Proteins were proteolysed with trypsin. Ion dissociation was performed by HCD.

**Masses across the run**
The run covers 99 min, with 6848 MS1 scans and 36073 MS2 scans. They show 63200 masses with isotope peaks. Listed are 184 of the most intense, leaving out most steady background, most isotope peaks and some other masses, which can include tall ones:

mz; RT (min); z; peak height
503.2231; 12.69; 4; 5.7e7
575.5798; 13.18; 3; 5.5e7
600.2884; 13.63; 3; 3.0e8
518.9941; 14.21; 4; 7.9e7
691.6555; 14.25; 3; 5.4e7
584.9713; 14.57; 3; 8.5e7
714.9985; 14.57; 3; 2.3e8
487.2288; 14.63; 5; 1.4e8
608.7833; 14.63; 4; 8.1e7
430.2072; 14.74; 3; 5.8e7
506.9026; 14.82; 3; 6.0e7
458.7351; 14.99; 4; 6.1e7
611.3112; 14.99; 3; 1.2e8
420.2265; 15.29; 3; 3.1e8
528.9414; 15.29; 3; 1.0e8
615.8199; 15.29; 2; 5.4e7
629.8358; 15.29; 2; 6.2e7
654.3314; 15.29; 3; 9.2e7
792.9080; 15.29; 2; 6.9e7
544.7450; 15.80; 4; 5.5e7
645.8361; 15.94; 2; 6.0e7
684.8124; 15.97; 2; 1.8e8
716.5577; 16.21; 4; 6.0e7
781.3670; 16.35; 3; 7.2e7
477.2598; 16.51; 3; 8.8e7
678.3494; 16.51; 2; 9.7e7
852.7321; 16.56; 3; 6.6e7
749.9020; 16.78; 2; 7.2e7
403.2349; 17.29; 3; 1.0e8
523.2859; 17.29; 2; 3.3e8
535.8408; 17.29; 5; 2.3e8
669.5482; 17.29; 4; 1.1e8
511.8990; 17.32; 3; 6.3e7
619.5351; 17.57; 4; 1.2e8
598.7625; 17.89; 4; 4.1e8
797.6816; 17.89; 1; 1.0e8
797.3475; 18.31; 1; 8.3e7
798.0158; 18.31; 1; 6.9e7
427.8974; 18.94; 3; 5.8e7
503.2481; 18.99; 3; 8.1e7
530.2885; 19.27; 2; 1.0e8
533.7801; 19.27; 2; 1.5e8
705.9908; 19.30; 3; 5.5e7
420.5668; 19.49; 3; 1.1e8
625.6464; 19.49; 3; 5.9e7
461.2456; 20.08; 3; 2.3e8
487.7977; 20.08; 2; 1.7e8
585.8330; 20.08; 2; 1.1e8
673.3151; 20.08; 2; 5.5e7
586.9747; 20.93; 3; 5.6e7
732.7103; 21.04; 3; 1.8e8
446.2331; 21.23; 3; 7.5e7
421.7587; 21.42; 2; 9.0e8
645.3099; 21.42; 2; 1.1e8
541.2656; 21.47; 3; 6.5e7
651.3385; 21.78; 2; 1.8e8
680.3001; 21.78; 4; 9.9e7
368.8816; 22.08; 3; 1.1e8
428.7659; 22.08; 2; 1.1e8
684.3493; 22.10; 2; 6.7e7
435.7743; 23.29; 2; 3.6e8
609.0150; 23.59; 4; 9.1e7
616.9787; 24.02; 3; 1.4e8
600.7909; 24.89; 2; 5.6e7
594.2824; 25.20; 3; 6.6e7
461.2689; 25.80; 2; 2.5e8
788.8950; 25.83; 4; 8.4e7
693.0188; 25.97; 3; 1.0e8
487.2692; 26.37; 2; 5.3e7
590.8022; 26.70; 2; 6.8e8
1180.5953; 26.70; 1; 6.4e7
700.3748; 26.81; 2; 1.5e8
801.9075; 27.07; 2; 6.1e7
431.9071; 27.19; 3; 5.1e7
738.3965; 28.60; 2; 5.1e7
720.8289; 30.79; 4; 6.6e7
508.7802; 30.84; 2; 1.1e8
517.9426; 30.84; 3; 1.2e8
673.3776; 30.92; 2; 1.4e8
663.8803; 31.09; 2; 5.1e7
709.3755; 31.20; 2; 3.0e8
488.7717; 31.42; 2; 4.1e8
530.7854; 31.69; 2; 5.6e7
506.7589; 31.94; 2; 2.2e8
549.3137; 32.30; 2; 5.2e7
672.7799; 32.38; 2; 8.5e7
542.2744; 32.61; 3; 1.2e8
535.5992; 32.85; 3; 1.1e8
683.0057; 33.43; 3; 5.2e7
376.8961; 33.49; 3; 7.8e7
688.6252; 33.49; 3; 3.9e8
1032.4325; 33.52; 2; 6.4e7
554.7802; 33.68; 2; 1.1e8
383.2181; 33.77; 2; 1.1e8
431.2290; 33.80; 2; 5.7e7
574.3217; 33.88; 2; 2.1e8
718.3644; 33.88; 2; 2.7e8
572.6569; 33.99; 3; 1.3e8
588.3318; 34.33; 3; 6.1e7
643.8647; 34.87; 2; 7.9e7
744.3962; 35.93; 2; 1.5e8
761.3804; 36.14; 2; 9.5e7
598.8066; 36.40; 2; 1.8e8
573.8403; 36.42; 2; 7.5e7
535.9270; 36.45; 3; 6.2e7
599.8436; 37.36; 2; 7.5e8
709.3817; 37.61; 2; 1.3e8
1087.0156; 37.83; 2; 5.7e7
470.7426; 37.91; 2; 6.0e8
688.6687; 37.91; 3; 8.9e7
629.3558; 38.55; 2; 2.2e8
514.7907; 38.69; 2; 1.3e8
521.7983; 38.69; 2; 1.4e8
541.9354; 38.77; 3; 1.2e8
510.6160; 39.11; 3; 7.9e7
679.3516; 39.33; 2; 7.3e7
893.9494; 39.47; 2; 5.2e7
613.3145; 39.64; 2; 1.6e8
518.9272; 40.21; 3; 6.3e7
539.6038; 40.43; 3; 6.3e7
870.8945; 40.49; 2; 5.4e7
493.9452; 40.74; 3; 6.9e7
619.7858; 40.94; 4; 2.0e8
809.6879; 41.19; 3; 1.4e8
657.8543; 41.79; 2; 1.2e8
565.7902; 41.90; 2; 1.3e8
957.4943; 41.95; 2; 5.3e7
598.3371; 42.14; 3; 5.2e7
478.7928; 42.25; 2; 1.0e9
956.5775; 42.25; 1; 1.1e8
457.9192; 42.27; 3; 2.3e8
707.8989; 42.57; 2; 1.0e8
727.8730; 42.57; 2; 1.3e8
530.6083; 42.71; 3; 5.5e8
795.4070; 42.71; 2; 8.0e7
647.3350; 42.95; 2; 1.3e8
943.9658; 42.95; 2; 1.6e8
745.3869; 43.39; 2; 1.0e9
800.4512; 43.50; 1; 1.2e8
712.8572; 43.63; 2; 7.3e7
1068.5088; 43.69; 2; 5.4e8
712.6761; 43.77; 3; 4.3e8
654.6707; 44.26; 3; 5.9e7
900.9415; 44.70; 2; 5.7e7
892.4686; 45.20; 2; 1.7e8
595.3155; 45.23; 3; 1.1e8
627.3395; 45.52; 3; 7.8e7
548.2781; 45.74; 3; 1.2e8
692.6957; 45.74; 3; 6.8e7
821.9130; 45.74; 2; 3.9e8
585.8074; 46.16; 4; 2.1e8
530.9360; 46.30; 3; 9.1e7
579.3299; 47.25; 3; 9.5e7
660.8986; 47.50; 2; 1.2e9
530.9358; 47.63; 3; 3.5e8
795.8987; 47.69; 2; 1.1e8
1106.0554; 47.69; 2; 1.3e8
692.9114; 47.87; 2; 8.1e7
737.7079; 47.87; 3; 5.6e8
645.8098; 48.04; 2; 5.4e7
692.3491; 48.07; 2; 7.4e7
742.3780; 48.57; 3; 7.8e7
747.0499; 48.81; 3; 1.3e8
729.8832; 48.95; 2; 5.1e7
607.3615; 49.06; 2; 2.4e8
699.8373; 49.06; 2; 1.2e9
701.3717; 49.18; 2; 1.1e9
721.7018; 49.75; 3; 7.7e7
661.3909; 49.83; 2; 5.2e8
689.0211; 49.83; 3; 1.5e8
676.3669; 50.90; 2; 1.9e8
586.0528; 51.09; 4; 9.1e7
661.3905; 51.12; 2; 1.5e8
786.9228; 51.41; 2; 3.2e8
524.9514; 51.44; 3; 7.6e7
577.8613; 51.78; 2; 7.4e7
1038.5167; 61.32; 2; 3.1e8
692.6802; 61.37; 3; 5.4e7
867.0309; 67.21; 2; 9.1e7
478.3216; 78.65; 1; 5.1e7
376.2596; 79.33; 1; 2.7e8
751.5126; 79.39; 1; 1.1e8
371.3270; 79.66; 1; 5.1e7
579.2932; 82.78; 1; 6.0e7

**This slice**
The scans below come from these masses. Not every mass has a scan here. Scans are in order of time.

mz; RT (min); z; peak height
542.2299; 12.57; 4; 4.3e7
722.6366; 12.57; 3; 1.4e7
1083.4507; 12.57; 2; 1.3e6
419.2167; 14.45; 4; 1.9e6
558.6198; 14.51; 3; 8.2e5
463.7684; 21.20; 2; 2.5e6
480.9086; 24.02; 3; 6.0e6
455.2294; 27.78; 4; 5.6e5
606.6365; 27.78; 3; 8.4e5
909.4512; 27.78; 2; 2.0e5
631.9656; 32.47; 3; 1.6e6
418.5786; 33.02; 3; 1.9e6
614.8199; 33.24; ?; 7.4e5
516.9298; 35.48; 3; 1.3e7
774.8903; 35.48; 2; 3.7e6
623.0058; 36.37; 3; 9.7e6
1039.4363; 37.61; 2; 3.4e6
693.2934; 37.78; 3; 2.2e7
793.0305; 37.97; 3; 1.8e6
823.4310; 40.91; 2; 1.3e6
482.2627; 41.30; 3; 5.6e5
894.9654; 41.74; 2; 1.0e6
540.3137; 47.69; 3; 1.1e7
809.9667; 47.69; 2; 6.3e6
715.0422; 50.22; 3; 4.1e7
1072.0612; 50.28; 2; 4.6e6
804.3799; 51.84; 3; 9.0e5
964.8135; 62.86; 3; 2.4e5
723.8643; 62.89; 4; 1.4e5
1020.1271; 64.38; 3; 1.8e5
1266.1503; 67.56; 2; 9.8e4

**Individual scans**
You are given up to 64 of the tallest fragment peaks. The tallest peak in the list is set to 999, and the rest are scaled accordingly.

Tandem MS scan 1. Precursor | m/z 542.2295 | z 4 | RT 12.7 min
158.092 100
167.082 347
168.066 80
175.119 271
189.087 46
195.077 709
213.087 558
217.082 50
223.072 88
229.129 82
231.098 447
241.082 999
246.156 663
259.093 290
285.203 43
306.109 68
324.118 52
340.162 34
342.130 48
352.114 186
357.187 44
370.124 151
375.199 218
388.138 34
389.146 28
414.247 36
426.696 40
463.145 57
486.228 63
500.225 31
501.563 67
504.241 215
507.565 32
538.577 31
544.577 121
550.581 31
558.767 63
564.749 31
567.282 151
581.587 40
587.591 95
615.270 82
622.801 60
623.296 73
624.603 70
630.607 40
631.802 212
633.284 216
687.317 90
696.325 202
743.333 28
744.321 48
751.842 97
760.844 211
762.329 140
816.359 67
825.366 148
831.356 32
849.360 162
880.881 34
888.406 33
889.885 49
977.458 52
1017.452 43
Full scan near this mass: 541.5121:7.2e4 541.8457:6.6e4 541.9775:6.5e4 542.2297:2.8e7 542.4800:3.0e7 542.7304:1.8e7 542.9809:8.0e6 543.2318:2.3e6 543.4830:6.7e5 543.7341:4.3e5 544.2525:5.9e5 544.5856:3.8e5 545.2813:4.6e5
Peaks accounted for:
| m/z | ion |
|---|---|
| 175.119 | y1+ +R |
| 246.156 | y2+ +A |
| 375.199 | y3+ +E |
| 504.241 | y4+ +E |
| 633.284 | y5+ +E |
| 762.329 | y6+ +E |
| 849.360 | y7+ +S |
| 977.458 | y8+ +K |
| 567.282 | y9++ +R |
| 631.802 | y10++ +E |
| 696.325 | y11++ +E |
| 760.844 | y12++ +E |
| 507.565 | y12+++ |
| 825.366 | y13++ +E |
| 550.581 | y13+++ |
| 889.885 | y14++ +E |
| 259.093 | b2+ +EE |
| 388.138 | b3+ +E |
| 158.092 | y1-NH3+ |
| 229.129 | y2-NH3+ |
| 357.187 | y3-H2O+ |
| 486.228 | y4-H2O+ |
| 615.270 | y5-H2O+ |
| 744.321 | y6-H2O+ |
| 831.356 | y7-H2O+ |
| 558.767 | y9-NH3++ |
| 622.801 | y10-H2O++ |
| 687.317 | y11-H2O++ |
| 751.842 | y12-H2O++ |
| 816.359 | y13-H2O++ |
| 880.881 | y14-H2O++ |
| 241.082 | b2-H2O+ |
| 370.124 | b3-H2O+ |
| 231.098 | a2+ |
| 189.087 | SE-CO internal |
| 217.082 | SE internal |
| 285.203 | RK internal |
| 414.247 | ERK internal |
Assignment: EEEEEEEERKSEEEEAR
Chance of being right: 0.99

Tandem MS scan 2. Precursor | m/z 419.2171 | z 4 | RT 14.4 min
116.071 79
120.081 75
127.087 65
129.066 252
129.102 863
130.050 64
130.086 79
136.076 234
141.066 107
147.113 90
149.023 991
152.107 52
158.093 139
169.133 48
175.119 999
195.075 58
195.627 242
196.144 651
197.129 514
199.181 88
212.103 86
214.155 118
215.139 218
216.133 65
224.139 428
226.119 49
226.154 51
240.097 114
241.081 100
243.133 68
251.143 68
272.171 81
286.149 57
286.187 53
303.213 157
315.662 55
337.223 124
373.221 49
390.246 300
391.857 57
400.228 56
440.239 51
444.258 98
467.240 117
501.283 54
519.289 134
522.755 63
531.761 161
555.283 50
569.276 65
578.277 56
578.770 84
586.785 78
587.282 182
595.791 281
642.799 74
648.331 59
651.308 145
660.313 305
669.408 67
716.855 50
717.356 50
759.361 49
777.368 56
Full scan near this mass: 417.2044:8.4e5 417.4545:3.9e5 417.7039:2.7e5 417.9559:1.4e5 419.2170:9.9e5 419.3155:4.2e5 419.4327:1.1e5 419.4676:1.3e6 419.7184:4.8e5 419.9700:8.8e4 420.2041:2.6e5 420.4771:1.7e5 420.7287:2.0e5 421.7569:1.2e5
Peaks accounted for:
| m/z | ion |
|---|---|
| 175.119 | y1+ +R |
| 303.213 | y2+ +K |
| 390.246 | y3+ +S |
| 195.627 | y3++ |
| 519.289 | y4+ +E |
| 648.331 | y5+ +E |
| 777.368 | y6+ +E |
| 467.240 | y7++ +R |
| 531.761 | y8++ +E |
| 595.791 | y9++ +Q |
| 660.313 | y10++ +E |
| 716.855 | y11++ +L |
| 158.093 | y1-NH3+ |
| 286.187 | y2-NH3+ |
| 373.221 | y3-NH3+ |
| 251.143 | y4-H2O++ |
| 315.662 | y5-H2O++ |
| 759.361 | y6-H2O+ |
| 522.755 | y8-H2O++ |
| 586.785 | y9-H2O++ |
| 587.282 | y9-NH3++ |
| 651.308 | y10-H2O++ |
| 224.139 | b2-H2O+ |
| 337.223 | b3-H2O+ |
| 440.239 | b7-H2O++ |
| 569.276 | b9-H2O++ |
| 214.155 | a2+ |
| 215.139 | LE-CO internal |
| 216.133 | SK internal |
| 243.133 | LE internal |
| 286.149 | ER internal |
| 717.356 | y11++ isotope |
Assignment: QLLEQEREEESKR
Chance of being right: 0.99

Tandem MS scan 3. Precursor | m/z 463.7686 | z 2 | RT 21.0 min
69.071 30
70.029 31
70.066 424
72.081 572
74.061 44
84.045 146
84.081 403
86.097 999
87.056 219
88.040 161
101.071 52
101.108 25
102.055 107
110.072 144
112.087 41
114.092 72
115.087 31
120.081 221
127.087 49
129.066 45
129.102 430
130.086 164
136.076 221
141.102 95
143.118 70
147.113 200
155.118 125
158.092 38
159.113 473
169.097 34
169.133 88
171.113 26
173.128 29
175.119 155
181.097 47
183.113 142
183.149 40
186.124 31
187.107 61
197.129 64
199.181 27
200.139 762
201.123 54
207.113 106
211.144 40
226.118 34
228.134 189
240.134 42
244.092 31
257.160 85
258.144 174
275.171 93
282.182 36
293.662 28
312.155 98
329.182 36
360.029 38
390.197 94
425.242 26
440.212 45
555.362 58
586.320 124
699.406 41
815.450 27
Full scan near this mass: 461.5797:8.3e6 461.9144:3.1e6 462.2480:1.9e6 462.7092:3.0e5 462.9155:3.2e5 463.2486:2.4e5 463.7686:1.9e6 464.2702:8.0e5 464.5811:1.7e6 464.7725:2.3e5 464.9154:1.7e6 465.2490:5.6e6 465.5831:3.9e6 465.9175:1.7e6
Peaks accounted for:
| m/z | ion |
|---|---|
| 147.113 | y1+ +K |
| 275.171 | y2+ +Q |
| 390.197 | y3+ +D |
| 586.320 | y5+ +PV |
| 293.662 | y5++ |
| 699.406 | y6+ +L |
| 228.134 | b2+ +NI |
| 129.102 | y1-H2O+ |
| 130.086 | y1-NH3+ |
| 257.160 | y2-H2O+ |
| 258.144 | y2-NH3+ |
| 87.056 | a1+ |
| 200.139 | a2+ |
| 169.133 | PV-CO internal |
| 183.149 | LP-CO internal |
| 197.129 | PV internal |
| 211.144 | LP internal |
| 244.092 | DQ internal |
| 312.155 | PVD internal |
| 425.242 | LPVD internal |
| 440.212 | PVDQ internal |
| 70.066 | immonium P |
| 72.081 | immonium V |
| 84.045 | immonium Q-NH3 |
| 84.081 | immonium K-NH3 |
| 86.097 | immonium L/I |
| 88.040 | immonium D |
| 101.071 | immonium Q |
| 101.108 | immonium K |
Assignment: NILPVDQK
Chance of being right: 0.95

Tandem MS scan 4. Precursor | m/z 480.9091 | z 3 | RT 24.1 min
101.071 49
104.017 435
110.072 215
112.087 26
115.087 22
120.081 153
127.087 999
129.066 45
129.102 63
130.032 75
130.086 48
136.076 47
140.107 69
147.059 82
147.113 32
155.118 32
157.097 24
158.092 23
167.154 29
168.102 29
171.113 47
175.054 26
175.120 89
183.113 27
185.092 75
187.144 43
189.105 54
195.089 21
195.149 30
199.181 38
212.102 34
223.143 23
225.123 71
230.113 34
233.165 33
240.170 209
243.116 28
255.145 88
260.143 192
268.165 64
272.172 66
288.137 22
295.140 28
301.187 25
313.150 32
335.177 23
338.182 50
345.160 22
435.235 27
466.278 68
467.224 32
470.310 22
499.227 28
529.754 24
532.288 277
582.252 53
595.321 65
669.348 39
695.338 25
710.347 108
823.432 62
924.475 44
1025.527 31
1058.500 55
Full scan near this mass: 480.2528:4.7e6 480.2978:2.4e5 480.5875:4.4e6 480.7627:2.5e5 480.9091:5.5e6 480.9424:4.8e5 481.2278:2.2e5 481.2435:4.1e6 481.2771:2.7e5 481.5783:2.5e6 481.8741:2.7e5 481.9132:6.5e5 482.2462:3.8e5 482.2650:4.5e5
Peaks accounted for:
| m/z | ion |
|---|---|
| 147.113 | y1+ +K |
| 466.278 | y3+ +YR |
| 595.321 | y4+ +E |
| 710.347 | y5+ +D |
| 823.432 | y6+ +L |
| 924.475 | y7+ +T |
| 1025.527 | y8+ +T |
| 288.137 | b2+ +C(+71.04)I |
| 345.160 | b3+ +G |
| 129.102 | y1-H2O+ |
| 130.086 | y1-NH3+ |
| 147.059 | a1+ |
| 260.143 | a2+ |
| 112.087 | immonium R-NH3 |
| 136.076 | immonium Y |
Assignment: C(+71.04)IGATTLDEYRK
Chance of being right: 0.70

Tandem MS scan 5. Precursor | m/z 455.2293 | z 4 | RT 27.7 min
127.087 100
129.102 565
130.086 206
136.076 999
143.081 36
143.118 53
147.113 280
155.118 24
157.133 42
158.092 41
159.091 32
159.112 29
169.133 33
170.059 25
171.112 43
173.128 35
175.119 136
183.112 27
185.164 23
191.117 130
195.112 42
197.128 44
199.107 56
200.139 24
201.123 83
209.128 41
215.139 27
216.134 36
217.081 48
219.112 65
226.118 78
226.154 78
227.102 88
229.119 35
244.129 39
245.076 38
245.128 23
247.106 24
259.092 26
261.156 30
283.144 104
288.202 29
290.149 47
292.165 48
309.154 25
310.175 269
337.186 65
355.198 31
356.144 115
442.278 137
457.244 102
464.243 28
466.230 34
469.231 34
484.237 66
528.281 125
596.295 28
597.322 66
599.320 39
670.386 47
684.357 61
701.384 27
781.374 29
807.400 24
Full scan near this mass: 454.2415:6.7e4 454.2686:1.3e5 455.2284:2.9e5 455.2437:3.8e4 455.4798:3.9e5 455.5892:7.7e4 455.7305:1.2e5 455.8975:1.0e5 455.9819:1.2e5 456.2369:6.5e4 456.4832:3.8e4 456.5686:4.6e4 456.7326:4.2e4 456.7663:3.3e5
Peaks accounted for:
| m/z | ion |
|---|---|
| 147.113 | y1+ +K |
| 310.175 | y2+ +Y |
| 457.244 | y3+ +F |
| 528.281 | y4+ +A |
| 599.320 | y5+ +A |
| 226.154 | b2+ +KP |
| 355.198 | b3+ +E |
| 484.237 | b4+ +E |
| 597.322 | b5+ +I |
| 684.357 | b6+ +S |
| 464.243 | b8++ +KD |
| 129.102 | y1-H2O+ |
| 130.086 | y1-NH3+ |
| 292.165 | y2-H2O+ |
| 209.128 | b2-NH3+ |
| 337.186 | b3-H2O+ |
| 466.230 | b4-H2O+ |
| 143.081 | AA internal |
| 173.128 | IS-CO internal |
| 183.112 | IS-H2O internal |
| 191.117 | AF-CO internal |
| 199.107 | PE-CO internal |
| 201.123 | IS internal |
| 216.134 | SK internal |
| 217.081 | DE-CO internal |
| 219.112 | AF internal |
| 227.102 | PE internal |
| 244.129 | KD internal |
| 245.076 | DE internal |
| 259.092 | EE internal |
| 290.149 | AAF internal |
| 356.144 | PEE internal |
| 469.231 | PEEI internal |
| 136.076 | immonium Y |
Assignment: KPEEISKDEYAAFYK
Chance of being right: 0.98

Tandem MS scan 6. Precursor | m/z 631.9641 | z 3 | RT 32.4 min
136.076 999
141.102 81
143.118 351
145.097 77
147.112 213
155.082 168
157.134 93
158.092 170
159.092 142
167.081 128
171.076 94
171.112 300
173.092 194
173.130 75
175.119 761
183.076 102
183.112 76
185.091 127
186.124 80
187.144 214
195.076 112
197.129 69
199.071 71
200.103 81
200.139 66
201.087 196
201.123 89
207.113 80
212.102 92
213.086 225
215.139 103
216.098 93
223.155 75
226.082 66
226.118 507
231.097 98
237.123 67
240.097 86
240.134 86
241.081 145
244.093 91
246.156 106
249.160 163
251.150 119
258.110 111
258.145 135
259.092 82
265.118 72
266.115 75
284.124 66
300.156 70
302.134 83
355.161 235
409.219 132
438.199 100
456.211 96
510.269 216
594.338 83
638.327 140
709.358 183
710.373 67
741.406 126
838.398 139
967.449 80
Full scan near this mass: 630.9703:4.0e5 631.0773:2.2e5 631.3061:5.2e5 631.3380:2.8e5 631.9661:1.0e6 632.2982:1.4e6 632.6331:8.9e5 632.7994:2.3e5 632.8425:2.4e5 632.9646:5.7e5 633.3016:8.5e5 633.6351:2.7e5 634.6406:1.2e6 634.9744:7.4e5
Peaks accounted for:
| m/z | ion |
|---|---|
| 175.119 | y1+ +R |
| 246.156 | y2+ +A |
| 409.219 | y3+ +Y |
| 510.269 | y4+ +T |
| 638.327 | y5+ +Q |
| 709.358 | y6+ +A |
| 838.398 | y7+ +E |
| 967.449 | y8+ +E |
| 171.112 | b2+ +VA |
| 300.156 | b3+ +E |
| 158.092 | y1-NH3+ |
| 143.118 | a2+ |
| 284.124 | AET-H2O internal |
| 302.134 | AET internal |
| 355.161 | PQE internal |
| 456.211 | ETPQ internal |
| 136.076 | immonium Y |
Assignment: VAETPQETAEEAQTYAR
Chance of being right: 0.99

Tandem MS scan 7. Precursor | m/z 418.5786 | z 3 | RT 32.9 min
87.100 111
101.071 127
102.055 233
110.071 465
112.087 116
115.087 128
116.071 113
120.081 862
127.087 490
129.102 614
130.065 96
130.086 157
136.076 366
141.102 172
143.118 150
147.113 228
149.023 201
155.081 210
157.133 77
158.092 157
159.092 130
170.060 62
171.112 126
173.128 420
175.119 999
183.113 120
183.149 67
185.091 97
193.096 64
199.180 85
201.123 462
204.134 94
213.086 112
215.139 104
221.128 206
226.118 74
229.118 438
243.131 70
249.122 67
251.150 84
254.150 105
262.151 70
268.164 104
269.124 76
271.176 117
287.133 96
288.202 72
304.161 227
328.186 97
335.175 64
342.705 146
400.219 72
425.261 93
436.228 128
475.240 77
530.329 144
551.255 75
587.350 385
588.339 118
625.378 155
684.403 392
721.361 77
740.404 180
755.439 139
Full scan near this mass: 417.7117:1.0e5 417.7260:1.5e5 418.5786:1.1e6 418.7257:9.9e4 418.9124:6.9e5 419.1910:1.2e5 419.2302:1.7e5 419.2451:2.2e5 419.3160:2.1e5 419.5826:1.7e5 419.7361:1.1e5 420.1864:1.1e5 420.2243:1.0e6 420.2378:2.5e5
Peaks accounted for:
| m/z | ion |
|---|---|
| 175.119 | y1+ +R |
| 304.161 | y2+ +E |
| 530.329 | y4+ +II |
| 587.350 | y5+ +G |
| 684.403 | y6+ +P |
| 342.705 | y6++ |
| 755.439 | y7+ +A |
| 229.118 | b2+ +VE |
| 328.186 | b3+ +V |
| 158.092 | y1-NH3+ |
| 287.133 | y2-NH3+ |
| 400.219 | y3-NH3+ |
| 201.123 | a2+ |
| 226.118 | APG internal |
| 268.164 | PGI internal |
| 102.055 | immonium E |
| 112.087 | immonium R-NH3 |
Assignment: VEVK(+43.01)APGIIER
Chance of being right: 0.45
Next best: VEVK(+43.01)APGILER (confidence 0.45)
These differ only by I and L, which have the same mass.

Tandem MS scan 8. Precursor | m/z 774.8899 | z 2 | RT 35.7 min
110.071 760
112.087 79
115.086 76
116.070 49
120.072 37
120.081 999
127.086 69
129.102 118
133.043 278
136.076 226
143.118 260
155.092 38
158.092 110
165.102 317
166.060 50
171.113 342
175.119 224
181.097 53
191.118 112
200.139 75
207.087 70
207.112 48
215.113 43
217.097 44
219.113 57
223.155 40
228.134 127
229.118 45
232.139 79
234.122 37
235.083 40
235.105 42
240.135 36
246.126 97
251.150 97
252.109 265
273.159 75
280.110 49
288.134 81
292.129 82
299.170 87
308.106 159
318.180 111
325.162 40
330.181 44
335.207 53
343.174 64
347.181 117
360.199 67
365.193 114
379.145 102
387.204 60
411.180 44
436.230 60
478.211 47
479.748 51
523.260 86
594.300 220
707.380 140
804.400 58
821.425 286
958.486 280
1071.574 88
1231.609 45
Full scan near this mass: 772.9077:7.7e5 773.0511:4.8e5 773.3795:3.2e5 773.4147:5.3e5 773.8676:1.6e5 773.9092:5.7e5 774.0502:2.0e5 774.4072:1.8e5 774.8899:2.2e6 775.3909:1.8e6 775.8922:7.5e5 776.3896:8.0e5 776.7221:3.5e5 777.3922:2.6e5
Peaks accounted for:
| m/z | ion |
|---|---|
| 175.119 | y1+ +R |
| 232.139 | y2+ +G |
| 360.199 | y3+ +Q |
| 523.260 | y4+ +Y |
| 594.300 | y5+ +A |
| 707.380 | y6+ +I |
| 821.425 | y7+ +N |
| 958.486 | y8+ +H |
| 479.748 | y8++ |
| 1071.574 | y9+ +I |
| 1231.609 | y10+ +C(+57.02) |
| 171.113 | b2+ +VA |
| 318.180 | b3+ +F |
| 478.211 | b4+ +C(+57.02) |
| 158.092 | y1-NH3+ |
| 215.113 | y2-NH3+ |
| 343.174 | y3-NH3+ |
| 804.400 | y7-NH3+ |
| 143.118 | a2+ |
| 191.118 | AF-CO internal |
| 200.139 | NI-CO internal |
| 207.112 | AY-CO internal |
| 219.113 | AF internal |
| 223.155 | IH-CO internal |
| 228.134 | NI internal |
| 235.105 | AY internal |
| 251.150 | IH internal |
| 252.109 | HN internal |
| 280.110 | FC(+57.02)-CO internal |
| 292.129 | YQ internal |
| 299.170 | NIA internal |
| 308.106 | FC(+57.02) internal |
| 365.193 | IHN internal |
| 379.145 | AFC(+57.02) internal |
| 411.180 | C(+57.02)IH internal |
| 436.230 | HNIA internal |
| 110.071 | immonium H |
| 112.087 | immonium R-NH3 |
| 120.081 | immonium F |
| 133.043 | immonium C(cam) |
| 136.076 | immonium Y |
Assignment: VAFC(+57.02)IHNIAYQGR
Chance of being right: 0.90
Next best: VAFC(+57.02)LHNIAYQGR (confidence 0.05)
These differ only by I and L, which have the same mass.

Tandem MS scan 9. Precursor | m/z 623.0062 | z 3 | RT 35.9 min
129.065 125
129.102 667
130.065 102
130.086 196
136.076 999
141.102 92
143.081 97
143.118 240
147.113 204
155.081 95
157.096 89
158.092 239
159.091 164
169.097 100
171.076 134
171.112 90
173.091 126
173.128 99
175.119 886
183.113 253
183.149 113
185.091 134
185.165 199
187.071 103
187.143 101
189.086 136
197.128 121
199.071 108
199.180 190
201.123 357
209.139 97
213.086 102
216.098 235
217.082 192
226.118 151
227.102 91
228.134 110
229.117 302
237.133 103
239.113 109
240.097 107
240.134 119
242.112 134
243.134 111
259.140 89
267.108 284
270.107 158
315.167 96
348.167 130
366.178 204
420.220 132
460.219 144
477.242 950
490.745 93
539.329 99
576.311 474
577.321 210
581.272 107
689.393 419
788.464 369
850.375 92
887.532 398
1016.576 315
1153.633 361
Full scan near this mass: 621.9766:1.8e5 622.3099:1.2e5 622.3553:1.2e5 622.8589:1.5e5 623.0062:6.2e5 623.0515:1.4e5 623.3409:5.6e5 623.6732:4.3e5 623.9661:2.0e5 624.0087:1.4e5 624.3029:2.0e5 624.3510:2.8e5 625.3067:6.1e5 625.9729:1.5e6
Peaks accounted for:
| m/z | ion |
|---|---|
| 175.119 | y1+ +R |
| 420.220 | y4+ +GST |
| 477.242 | y5+ +G |
| 576.311 | y6+ +V |
| 689.393 | y7+ +L |
| 788.464 | y8+ +V |
| 887.532 | y9+ +V |
| 1016.576 | y10+ +E |
| 1153.633 | y11+ +H |
| 577.321 | y11++ |
| 229.117 | b2+ +ID |
| 490.745 | b8++ |
| 158.092 | y1-NH3+ |
| 259.140 | y2-NH3+ |
| 460.219 | y5-NH3+ |
| 201.123 | a2+ |
| 129.102 | VG-CO internal |
| 157.096 | VG internal |
| 171.076 | ST-H2O internal |
| 189.086 | ST internal |
| 209.139 | VH-CO internal |
| 216.098 | SQ internal |
| 228.134 | QV internal |
| 237.133 | VH internal |
| 239.113 | HE-CO internal |
| 267.108 | HE internal |
| 315.167 | SQV internal |
| 348.167 | VHE-H2O internal |
| 366.178 | VHE internal |
Assignment: IDK(+43.01)SQVHEVVLVGGSTR
Chance of being right: 0.90

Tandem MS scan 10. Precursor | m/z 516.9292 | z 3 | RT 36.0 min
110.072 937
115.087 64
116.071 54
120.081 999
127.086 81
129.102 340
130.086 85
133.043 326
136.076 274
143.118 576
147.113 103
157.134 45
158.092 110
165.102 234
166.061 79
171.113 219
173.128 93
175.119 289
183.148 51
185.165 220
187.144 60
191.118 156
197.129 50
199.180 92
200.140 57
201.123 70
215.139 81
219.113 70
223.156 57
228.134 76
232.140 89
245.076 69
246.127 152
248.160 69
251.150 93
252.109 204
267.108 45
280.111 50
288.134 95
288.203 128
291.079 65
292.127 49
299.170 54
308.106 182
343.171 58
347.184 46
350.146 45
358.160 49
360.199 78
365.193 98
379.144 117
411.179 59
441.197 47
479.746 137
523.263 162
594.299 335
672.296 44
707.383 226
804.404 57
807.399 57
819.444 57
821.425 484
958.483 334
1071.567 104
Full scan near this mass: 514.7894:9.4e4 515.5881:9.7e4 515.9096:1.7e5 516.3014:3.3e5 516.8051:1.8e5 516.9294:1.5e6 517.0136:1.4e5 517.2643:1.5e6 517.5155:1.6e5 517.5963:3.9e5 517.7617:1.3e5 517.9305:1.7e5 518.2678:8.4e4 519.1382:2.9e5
Same neutral mass as scan 8, at another charge and at about the same time. Recurring here: that scan's y3+, y4+, y5+, y6+, y7+, y8+, y8++ and y9+.
Peaks accounted for:
| m/z | ion |
|---|---|
| 175.119 | y1+ +R |
| 232.140 | y2+ +G |
| 360.199 | y3+ +Q |
| 523.263 | y4+ +Y |
| 594.299 | y5+ +A |
| 707.383 | y6+ +I |
| 821.425 | y7+ +N |
| 958.483 | y8+ +H |
| 479.746 | y8++ |
| 1071.567 | y9+ +I |
| 171.113 | b2+ +VA |
| 158.092 | y1-NH3+ |
| 343.171 | y3-NH3+ |
| 804.404 | y7-NH3+ |
| 143.118 | a2+ |
| 191.118 | AF-CO internal |
| 200.140 | NI-CO internal |
| 219.113 | AF internal |
| 223.156 | IH-CO internal |
| 228.134 | NI internal |
| 251.150 | IH internal |
| 252.109 | HN internal |
| 280.111 | FC(+57.02)-CO internal |
| 292.127 | YQ internal |
| 299.170 | NIA internal |
| 308.106 | FC(+57.02) internal |
| 365.193 | IHN internal |
| 379.144 | AFC(+57.02) internal |
| 411.179 | C(+57.02)IH internal |
| 110.072 | immonium H |
| 120.081 | immonium F |
| 133.043 | immonium C(cam) |
| 136.076 | immonium Y |
Assignment: VAFC(+57.02)IHNIAYQGR
Chance of being right: 0.90
Next best: VAFC(+57.02)LHNIAYQGR (confidence 0.05)
These differ only by I and L, which have the same mass.

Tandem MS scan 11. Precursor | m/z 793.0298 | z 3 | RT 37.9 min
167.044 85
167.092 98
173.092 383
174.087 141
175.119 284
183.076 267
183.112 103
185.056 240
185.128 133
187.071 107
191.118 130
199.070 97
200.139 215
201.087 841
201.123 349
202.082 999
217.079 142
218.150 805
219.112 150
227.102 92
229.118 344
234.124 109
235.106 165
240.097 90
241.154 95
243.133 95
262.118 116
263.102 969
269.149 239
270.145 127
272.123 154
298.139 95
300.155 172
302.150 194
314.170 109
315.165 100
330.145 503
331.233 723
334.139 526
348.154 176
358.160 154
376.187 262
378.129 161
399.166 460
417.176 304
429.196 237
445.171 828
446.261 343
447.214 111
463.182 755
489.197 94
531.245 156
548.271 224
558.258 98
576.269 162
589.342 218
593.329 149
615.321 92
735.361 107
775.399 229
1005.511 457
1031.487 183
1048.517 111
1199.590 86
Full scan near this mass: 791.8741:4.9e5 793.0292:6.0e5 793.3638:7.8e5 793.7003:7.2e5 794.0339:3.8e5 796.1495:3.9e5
Peaks accounted for: no ion series assigned
Assignment: not identified

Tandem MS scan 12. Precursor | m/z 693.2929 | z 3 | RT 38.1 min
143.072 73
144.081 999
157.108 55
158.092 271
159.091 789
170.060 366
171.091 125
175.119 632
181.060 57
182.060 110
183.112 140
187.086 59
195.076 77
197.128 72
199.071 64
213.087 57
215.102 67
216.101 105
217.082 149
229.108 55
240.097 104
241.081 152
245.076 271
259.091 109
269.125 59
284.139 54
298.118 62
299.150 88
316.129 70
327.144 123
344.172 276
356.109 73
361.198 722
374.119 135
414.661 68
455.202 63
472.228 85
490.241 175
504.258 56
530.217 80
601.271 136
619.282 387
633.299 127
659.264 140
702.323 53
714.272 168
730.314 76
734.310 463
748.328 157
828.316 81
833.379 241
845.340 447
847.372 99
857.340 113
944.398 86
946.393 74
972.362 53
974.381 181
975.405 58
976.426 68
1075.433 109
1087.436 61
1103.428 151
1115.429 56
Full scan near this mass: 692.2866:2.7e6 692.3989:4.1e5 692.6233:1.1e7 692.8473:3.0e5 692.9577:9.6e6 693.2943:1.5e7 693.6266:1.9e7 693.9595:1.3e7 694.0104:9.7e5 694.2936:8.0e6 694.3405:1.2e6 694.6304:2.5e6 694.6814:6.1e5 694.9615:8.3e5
Peaks accounted for:
| m/z | ion |
|---|---|
| 175.119 | y1+ +R |
| 361.198 | y2+ +W |
| 490.241 | y3+ +E |
| 619.282 | y4+ +E |
| 748.328 | y5+ +E |
| 946.393 | y14++ |
| 316.129 | b2+ +WE |
| 472.228 | b3+ +R |
| 601.271 | b4+ +E |
| 730.314 | b5+ +E |
| 845.340 | b6+ +D |
| 974.381 | b7+ +E |
| 1103.428 | b8+ +E |
| 157.108 | y1-H2O+ |
| 158.092 | y1-NH3+ |
| 344.172 | y2-NH3+ |
| 298.118 | b2-H2O+ |
| 455.202 | b3-NH3+ |
| 828.316 | b6-NH3+ |
| 414.661 | b6-NH3++ |
| 702.323 | a5+ |
| 1075.433 | a8+ |
| 217.082 | ED-CO internal |
| 241.081 | EE-H2O internal |
| 245.076 | ED internal |
| 259.091 | EE internal |
| 356.109 | EED-H2O internal |
| 374.119 | EED internal |
| 530.217 | REED internal |
| 159.091 | immonium W |
Assignment: WEREEDEEQVEEEWR
Chance of being right: 0.99

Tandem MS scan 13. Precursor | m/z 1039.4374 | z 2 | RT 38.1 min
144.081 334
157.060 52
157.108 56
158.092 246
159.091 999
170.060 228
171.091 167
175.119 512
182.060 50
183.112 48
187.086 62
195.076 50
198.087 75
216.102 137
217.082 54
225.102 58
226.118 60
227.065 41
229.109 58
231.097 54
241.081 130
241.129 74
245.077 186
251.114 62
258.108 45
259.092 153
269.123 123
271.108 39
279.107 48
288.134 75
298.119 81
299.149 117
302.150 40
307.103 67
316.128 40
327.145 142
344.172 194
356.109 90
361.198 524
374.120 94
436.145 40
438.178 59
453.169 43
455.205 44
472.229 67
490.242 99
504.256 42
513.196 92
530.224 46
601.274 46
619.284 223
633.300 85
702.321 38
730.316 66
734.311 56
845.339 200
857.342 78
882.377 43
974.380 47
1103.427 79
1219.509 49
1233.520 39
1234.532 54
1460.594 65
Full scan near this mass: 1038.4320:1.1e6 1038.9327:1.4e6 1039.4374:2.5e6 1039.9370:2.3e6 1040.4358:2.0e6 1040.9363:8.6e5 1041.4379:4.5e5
The same neutral mass as scan 12, at another charge and at about the same time. The peaks in common include scan 12's b5+, b6+, b7+, b8+, y1+, y2+, y3+ and y4+.
Peaks accounted for:
| m/z | ion |
|---|---|
| 175.119 | y1+ +R |
| 361.198 | y2+ +W |
| 490.242 | y3+ +E |
| 619.284 | y4+ +E |
| 1233.520 | y9+ |
| 316.128 | b2+ +WE |
| 472.229 | b3+ +R |
| 601.274 | b4+ +E |
| 730.316 | b5+ +E |
| 845.339 | b6+ +D |
| 974.380 | b7+ +E |
| 1103.427 | b8+ +E |
| 157.108 | y1-H2O+ |
| 158.092 | y1-NH3+ |
| 344.172 | y2-NH3+ |
| 1460.594 | y11-NH3+ |
| 298.119 | b2-H2O+ |
| 455.205 | b3-NH3+ |
| 288.134 | a2+ |
| 702.321 | a5+ |
| 217.082 | ED-CO internal |
| 227.065 | ED-H2O internal |
| 231.097 | EE-CO internal |
| 241.081 | EE-H2O internal |
| 245.077 | ED internal |
| 258.108 | EQ internal |
| 259.092 | EE internal |
| 356.109 | EED-H2O internal |
| 374.120 | EED internal |
| 530.224 | REED internal |
| 159.091 | immonium W |
| 1234.532 | y9+ isotope |
Assignment: WEREEDEEQVEEEWR
Chance of being right: 0.99

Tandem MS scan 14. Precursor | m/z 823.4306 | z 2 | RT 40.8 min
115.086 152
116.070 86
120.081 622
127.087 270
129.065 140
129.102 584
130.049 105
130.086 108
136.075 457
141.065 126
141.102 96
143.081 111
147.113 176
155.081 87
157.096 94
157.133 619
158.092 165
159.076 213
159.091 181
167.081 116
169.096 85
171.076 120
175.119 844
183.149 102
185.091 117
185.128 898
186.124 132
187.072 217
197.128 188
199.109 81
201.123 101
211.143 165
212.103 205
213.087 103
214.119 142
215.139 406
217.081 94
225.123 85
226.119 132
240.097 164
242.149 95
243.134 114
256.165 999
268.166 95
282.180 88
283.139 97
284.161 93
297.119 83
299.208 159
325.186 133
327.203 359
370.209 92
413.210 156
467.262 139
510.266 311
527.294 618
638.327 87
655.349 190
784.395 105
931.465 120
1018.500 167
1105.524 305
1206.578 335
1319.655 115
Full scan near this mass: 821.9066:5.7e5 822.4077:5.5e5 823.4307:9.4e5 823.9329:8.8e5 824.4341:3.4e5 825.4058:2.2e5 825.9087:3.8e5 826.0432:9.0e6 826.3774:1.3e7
Peaks accounted for:
| m/z | ion |
|---|---|
| 175.119 | y1+ +R |
| 527.294 | y5+ |
| 655.349 | y6+ +Q |
| 784.395 | y7+ +E |
| 931.465 | y8+ +F |
| 1018.500 | y9+ +S |
| 1105.524 | y10+ +S |
| 1206.578 | y11+ +T |
| 1319.655 | y12+ +L |
| 185.128 | b2+ +AI |
| 256.165 | b3+ +A |
| 327.203 | b4+ +A |
| 158.092 | y1-NH3+ |
| 413.210 | y4-NH3+ |
| 510.266 | y5-NH3+ |
| 638.327 | y6-NH3+ |
| 157.133 | a2+ |
| 299.208 | a4+ |
| 115.086 | AA-CO internal |
| 141.065 | SA-H2O internal |
| 143.081 | AA internal |
| 157.096 | PS-CO internal |
| 159.076 | SA internal |
| 167.081 | PS-H2O internal |
| 185.091 | PS internal |
| 197.128 | LT-H2O internal |
| 215.139 | LT internal |
| 226.119 | QP internal |
| 120.081 | immonium F |
Assignment: AIAALTSSFEQPPSAR
Chance of being right: 0.99

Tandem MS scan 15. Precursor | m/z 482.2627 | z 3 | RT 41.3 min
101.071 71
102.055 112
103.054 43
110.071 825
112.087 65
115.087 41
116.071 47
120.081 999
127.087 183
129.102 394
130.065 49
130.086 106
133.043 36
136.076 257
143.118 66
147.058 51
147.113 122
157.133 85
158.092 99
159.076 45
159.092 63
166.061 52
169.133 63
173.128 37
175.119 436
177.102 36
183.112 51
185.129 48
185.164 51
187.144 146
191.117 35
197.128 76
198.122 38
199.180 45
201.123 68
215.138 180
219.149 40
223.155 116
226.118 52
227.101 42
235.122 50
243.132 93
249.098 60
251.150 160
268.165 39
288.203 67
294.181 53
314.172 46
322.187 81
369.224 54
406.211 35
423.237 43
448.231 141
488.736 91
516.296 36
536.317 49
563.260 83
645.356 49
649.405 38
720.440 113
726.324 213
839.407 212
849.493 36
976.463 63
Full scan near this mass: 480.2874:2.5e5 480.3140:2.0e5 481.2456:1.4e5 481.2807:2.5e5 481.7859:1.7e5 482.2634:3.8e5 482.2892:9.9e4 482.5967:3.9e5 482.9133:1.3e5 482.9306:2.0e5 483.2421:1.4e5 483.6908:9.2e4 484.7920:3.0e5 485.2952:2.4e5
Peaks accounted for:
| m/z | ion |
|---|---|
| 175.119 | y1+ +R |
| 288.203 | y2+ +L |
| 448.231 | y3+ +C(+57.02) |
| 563.260 | y4+ +D |
| 726.324 | y5+ +Y |
| 839.407 | y6+ +L |
| 976.463 | y7+ +H |
| 488.736 | y7++ |
| 158.092 | y1-NH3+ |
| 268.165 | b2-NH3+ |
| 322.187 | ALH internal |
| 110.071 | immonium H |
| 112.087 | immonium R-NH3 |
| 133.043 | immonium C(cam) |
| 136.076 | immonium Y |
Assignment: IK(+43.01)ALHLYDC(+57.02)LR
Chance of being right: 0.85

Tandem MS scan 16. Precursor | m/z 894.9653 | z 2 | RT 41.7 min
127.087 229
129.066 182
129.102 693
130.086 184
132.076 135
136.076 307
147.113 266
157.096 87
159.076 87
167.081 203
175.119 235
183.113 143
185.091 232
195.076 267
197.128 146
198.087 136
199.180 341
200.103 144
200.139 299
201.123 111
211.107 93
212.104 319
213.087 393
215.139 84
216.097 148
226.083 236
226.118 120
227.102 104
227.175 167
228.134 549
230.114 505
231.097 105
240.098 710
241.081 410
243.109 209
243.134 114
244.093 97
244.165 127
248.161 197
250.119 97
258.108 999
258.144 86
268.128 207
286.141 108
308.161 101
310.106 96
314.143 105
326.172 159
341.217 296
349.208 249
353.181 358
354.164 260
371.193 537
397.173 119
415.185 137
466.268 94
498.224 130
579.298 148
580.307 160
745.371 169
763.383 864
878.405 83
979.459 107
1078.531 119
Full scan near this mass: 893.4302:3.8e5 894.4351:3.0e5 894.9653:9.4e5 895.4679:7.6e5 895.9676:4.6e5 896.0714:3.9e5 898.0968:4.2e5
Peaks accounted for:
| m/z | ion |
|---|---|
| 147.113 | y1+ +K |
| 248.161 | y2+ +T |
| 349.208 | y3+ +T |
| 579.298 | y5+ +TE |
| 763.383 | y7+ +PS |
| 878.405 | y8+ +D |
| 979.459 | y9+ +T |
| 1078.531 | y10+ +V |
| 258.108 | b2+ +QE |
| 371.193 | b3+ +I |
| 129.102 | y1-H2O+ |
| 130.086 | y1-NH3+ |
| 745.371 | y7-H2O+ |
| 240.098 | b2-H2O+ |
| 241.081 | b2-NH3+ |
| 353.181 | b3-H2O+ |
| 354.164 | b3-NH3+ |
| 466.268 | b4-H2O+ |
| 580.307 | b5-H2O+ |
| 230.114 | a2+ |
| 157.096 | PS-CO internal |
| 167.081 | PS-H2O internal |
| 183.113 | VT-H2O internal |
| 185.091 | PS internal |
| 199.180 | II-CO internal |
| 200.139 | IN-CO internal |
| 201.123 | VT internal |
| 213.087 | DP internal |
| 215.139 | EI-CO internal |
| 227.175 | II internal |
| 228.134 | IN internal |
| 231.097 | TE internal |
| 243.134 | EI internal |
| 268.128 | PST-H2O internal |
| 286.141 | PST internal |
| 341.217 | IIN internal |
| 415.185 | PSTE internal |
Assignment: QEIINIVTDPSTETTK
Chance of being right: 0.99

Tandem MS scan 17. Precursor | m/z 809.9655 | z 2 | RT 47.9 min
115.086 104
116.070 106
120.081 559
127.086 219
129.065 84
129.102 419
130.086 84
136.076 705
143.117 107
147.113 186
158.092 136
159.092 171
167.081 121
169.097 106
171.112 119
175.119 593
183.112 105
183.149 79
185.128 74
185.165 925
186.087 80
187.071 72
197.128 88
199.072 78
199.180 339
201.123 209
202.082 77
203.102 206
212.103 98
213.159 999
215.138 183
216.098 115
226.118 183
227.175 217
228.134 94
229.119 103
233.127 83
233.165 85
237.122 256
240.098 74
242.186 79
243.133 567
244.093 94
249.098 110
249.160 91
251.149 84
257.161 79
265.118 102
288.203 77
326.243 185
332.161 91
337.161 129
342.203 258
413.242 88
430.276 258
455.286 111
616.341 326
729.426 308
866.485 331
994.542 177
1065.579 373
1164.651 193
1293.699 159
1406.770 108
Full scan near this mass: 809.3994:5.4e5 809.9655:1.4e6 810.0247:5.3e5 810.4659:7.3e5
Peaks accounted for:
| m/z | ion |
|---|---|
| 175.119 | y1+ +R |
| 430.276 | y4+ +GVV |
| 616.341 | y6+ +GE |
| 729.426 | y7+ +L |
| 866.485 | y8+ +H |
| 994.542 | y9+ +Q |
| 1065.579 | y10+ +A |
| 1164.651 | y11+ +V |
| 1293.699 | y12+ +E |
| 1406.770 | y13+ +L |
| 213.159 | b2+ +LV |
| 326.243 | b3+ +L |
| 455.286 | b4+ +E |
| 158.092 | y1-NH3+ |
| 257.161 | y2-NH3+ |
| 185.165 | a2+ |
| 143.117 | VA-CO internal |
| 171.112 | VA internal |
| 187.071 | GE internal |
| 201.123 | EV-CO internal |
| 215.138 | LE-CO internal |
| 229.119 | EV internal |
| 243.133 | LE internal |
| 244.093 | GEG internal |
| 251.149 | HL internal |
| 337.161 | AQH internal |
| 342.203 | VLE internal |
| 413.242 | LEVA internal |
Assignment: LVLEVAQHLGEGVVR
Chance of being right: 0.99

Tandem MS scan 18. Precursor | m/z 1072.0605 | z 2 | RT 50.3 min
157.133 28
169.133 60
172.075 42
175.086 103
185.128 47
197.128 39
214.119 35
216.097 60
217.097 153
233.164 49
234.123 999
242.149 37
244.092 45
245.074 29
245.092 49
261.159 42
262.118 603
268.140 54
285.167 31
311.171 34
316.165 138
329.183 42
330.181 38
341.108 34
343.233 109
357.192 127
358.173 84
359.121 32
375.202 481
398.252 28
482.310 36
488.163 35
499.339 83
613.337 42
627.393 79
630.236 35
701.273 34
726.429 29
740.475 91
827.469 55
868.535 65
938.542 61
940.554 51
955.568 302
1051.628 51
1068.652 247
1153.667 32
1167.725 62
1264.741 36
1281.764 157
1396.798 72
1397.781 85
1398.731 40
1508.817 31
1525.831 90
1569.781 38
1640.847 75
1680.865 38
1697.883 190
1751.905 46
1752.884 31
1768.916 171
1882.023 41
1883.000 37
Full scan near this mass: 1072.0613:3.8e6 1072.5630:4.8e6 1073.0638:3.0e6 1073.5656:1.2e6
Peaks accounted for:
| m/z | ion |
|---|---|
| 343.233 | y3+ +PVK |
| 499.339 | y4+ +R |
| 627.393 | y5+ +Q |
| 740.475 | y6+ +I |
| 868.535 | y7+ +Q |
| 955.568 | y8+ +S |
| 1068.652 | y9+ +I |
| 1167.725 | y10+ +V |
| 1281.764 | y11+ +N |
| 1396.798 | y12+ +D |
| 1525.831 | y13+ +E |
| 1640.847 | y14+ +D |
| 1697.883 | y15+ +G |
| 1768.916 | y16+ +A |
| 262.118 | b2+ +NF |
| 375.202 | b3+ +L |
| 482.310 | y4-NH3+ |
| 938.542 | y8-NH3+ |
| 1051.628 | y9-NH3+ |
| 1264.741 | y11-NH3+ |
| 1508.817 | y13-NH3+ |
| 1680.865 | y15-NH3+ |
| 1751.905 | y16-NH3+ |
| 245.092 | b2-NH3+ |
| 357.192 | b3-H2O+ |
| 358.173 | b3-NH3+ |
| 234.123 | a2+ |
| 157.133 | LA-CO internal |
| 169.133 | PV-CO internal |
| 185.128 | LA internal |
| 197.128 | PV internal |
| 214.119 | NV internal |
| 216.097 | SQ internal |
| 233.164 | FL-CO internal |
| 242.149 | QI internal |
| 244.092 | AGD internal |
| 245.074 | DE internal |
| 261.159 | FL internal |
| 285.167 | QR internal |
| 311.171 | ISQ-H2O internal |
| 329.183 | ISQ internal |
| 341.108 | EDN-H2O internal |
| 359.121 | EDN internal |
| 398.252 | IQR internal |
Assignment: NFLAGDEDNVISQIQRPVK
Chance of being right: 0.99

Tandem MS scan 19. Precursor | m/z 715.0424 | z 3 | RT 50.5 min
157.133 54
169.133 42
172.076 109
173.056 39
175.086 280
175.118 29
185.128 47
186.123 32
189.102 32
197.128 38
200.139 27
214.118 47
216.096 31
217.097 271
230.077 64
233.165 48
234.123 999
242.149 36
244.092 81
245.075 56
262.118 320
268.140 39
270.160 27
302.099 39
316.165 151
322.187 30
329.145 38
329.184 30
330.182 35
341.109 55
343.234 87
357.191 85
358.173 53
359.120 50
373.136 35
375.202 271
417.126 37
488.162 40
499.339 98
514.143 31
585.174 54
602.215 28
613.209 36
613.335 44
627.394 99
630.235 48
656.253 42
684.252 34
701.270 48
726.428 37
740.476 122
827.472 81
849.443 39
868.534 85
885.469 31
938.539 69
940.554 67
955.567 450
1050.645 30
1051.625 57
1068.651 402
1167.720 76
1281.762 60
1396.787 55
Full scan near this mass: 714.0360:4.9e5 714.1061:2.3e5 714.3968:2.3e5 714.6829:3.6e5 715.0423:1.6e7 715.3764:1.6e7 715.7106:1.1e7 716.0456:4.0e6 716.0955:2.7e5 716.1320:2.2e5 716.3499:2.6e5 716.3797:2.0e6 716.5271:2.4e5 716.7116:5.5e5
The same neutral mass as scan 18, in a different charge state and at about the same time. Shared peaks include scan 18's y5+, y6+, y7+, y8+, y9+, y10+, y11+ and y12+.
Peaks accounted for:
| m/z | ion |
|---|---|
| 343.234 | y3+ +PVK |
| 499.339 | y4+ +R |
| 627.394 | y5+ +Q |
| 740.476 | y6+ +I |
| 868.534 | y7+ +Q |
| 955.567 | y8+ +S |
| 1068.651 | y9+ +I |
| 1167.720 | y10+ +V |
| 1281.762 | y11+ +N |
| 1396.787 | y12+ +D |
| 849.443 | y15++ +GDE |
| 262.118 | b2+ +NF |
| 375.202 | b3+ +L |
| 938.539 | y8-NH3+ |
| 1050.645 | y9-H2O+ |
| 1051.625 | y9-NH3+ |
| 357.191 | b3-H2O+ |
| 358.173 | b3-NH3+ |
| 234.123 | a2+ |
| 157.133 | LA-CO internal |
| 169.133 | PV-CO internal |
| 173.056 | GD internal |
| 185.128 | LA internal |
| 186.123 | NV-CO internal |
| 197.128 | PV internal |
| 214.118 | NV internal |
| 216.096 | SQ internal |
| 230.077 | DN internal |
| 242.149 | QI internal |
| 244.092 | AGD internal |
| 245.075 | DE internal |
| 302.099 | GDE internal |
| 329.145 | DNV internal |
| 329.184 | ISQ internal |
| 341.109 | EDN-H2O internal |
| 359.120 | EDN internal |
| 373.136 | AGDE internal |
| 417.126 | GDED internal |
Assignment: NFLAGDEDNVISQIQRPVK
Chance of being right: 0.99

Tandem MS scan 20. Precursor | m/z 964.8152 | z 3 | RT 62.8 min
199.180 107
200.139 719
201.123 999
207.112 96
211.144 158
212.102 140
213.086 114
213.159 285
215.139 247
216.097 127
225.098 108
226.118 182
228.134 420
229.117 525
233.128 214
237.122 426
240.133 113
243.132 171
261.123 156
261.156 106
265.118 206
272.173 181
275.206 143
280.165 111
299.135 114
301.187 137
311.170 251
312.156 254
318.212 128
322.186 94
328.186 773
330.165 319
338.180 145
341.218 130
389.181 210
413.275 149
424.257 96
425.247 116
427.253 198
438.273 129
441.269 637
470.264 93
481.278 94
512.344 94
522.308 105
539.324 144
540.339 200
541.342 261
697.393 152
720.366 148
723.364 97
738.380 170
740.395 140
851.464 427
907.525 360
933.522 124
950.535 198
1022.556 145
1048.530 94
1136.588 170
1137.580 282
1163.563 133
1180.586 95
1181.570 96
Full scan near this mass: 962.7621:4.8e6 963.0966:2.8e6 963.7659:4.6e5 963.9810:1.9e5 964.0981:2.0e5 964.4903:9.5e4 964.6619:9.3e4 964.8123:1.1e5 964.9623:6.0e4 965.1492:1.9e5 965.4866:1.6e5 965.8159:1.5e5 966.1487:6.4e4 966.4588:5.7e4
Peaks accounted for: no ion series assigned
Assignment: none found

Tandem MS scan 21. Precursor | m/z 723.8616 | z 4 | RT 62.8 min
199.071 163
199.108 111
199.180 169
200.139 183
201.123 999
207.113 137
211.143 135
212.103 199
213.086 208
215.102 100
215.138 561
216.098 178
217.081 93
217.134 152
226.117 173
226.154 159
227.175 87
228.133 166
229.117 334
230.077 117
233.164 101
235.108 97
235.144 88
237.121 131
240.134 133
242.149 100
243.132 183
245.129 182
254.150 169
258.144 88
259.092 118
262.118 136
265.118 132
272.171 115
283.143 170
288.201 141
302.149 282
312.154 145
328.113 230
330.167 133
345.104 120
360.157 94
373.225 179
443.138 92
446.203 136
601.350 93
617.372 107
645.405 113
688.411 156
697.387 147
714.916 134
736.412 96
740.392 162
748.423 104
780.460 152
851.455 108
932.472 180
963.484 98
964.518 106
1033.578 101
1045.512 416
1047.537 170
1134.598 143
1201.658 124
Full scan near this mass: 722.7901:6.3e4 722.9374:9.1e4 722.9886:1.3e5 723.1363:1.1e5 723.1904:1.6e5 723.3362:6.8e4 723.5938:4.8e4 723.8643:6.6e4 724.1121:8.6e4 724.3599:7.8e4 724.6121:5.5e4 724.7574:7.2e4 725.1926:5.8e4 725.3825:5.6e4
Peaks accounted for: no ion series assigned
Assignment: unknown

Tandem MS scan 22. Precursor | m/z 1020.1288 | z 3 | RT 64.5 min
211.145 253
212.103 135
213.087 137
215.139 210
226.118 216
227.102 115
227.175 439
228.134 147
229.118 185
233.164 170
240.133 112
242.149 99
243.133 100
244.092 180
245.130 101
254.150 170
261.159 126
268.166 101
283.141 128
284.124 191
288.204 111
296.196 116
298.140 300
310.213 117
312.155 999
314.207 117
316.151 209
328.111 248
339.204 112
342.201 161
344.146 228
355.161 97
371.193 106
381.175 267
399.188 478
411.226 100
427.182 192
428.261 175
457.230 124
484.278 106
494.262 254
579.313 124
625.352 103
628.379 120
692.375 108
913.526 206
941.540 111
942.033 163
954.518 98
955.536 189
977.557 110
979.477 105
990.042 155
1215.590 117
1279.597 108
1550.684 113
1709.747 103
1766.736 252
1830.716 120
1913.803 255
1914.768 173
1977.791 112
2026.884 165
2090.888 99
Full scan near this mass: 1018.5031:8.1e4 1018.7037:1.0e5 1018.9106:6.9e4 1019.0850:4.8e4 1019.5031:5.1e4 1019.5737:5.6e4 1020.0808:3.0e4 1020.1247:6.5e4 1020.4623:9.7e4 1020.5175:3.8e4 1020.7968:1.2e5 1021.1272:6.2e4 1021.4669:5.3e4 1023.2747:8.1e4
Peaks accounted for:
| m/z | ion |
|---|---|
| 212.103 | y3++ +M(+15.99)EK |
| 692.375 | y5+ +RL |
| 1279.597 | y10+ |
| 1830.716 | y15+ |
| 1977.791 | y16+ +F |
| 2090.888 | y17+ +I |
| 227.175 | b2+ +LL |
| 342.201 | b3+ +D |
| 457.230 | b4+ +D |
| 628.379 | y5-CH4SO+ |
| 1215.590 | y10-CH4SO+ |
| 1766.736 | y15-CH4SO+ |
| 1913.803 | y16-CH4SO+ |
| 2026.884 | y17-CH4SO+ |
| 314.207 | a3+ |
Assignment: LLDDPVDSIIFGC(+57.02)SSC(+57.02)AEEEERLM(+15.99)EK
Chance of being right: 0.90

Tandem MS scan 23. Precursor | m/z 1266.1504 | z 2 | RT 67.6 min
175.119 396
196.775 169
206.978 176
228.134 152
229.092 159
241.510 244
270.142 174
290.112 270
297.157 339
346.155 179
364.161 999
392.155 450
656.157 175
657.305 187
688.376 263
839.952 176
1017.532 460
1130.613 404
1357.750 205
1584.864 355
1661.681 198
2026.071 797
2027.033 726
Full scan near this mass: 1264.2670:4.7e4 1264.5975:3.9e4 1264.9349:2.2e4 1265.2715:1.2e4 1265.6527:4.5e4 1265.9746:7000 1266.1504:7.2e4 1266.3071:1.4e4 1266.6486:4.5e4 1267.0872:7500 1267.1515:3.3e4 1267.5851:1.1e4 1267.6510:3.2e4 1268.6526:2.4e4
Peaks accounted for:
| m/z | ion |
|---|---|
| 175.119 | y1+ +R |
| 688.376 | y7+ |
| 1017.532 | y10+ +SEL |
| 1130.613 | y11+ +L |
| 1357.750 | y13+ +NL |
| 1584.864 | y15+ +NL |
| 2026.071 | y20+ |
| 229.092 | b4+ |
| 392.155 | b5+ +Y |
| 364.161 | a5+ |
| 228.134 | NL internal |
Assignment: GGGGYIPATGDNLNLLSELSNAAAVR with an M+1 precursor
Chance of being right: 0.90

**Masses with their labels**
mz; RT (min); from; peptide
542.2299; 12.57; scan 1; EEEEEEEERKSEEEEAR
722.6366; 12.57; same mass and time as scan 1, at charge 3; EEEEEEEERKSEEEEAR
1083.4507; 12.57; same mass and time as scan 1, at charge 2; EEEEEEEERKSEEEEAR
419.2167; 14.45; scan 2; QLLEQEREEESKR
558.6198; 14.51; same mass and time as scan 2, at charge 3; QLLEQEREEESKR
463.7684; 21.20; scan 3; NILPVDQK
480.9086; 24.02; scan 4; C(+71.04)IGATTLDEYRK (uncertain)
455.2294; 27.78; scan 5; KPEEISKDEYAAFYK
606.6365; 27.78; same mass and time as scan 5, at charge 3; KPEEISKDEYAAFYK
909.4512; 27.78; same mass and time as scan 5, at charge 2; KPEEISKDEYAAFYK
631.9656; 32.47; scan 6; VAETPQETAEEAQTYAR
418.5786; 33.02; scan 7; VEVK(+43.01)APGIIER (I or L uncertain)
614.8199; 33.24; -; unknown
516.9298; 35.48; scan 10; VAFC(+57.02)IHNIAYQGR
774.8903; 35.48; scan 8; VAFC(+57.02)IHNIAYQGR
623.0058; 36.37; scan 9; IDK(+43.01)SQVHEVVLVGGSTR
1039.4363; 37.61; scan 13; WEREEDEEQVEEEWR
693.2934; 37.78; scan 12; WEREEDEEQVEEEWR
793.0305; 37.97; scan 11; unknown
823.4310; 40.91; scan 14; AIAALTSSFEQPPSAR
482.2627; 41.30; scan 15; IK(+43.01)ALHLYDC(+57.02)LR
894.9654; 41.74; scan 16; QEIINIVTDPSTETTK
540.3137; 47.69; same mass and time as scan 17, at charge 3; LVLEVAQHLGEGVVR
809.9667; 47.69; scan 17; LVLEVAQHLGEGVVR
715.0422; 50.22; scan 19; NFLAGDEDNVISQIQRPVK
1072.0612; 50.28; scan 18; NFLAGDEDNVISQIQRPVK
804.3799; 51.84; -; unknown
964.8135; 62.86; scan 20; unknown
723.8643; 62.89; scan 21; unknown
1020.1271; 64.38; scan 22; LLDDPVDSIIFGC(+57.02)SSC(+57.02)AEEEERLM(+15.99)EK
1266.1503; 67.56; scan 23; GGGGYIPATGDNLNLLSELSNAAAVR with an M+1 precursor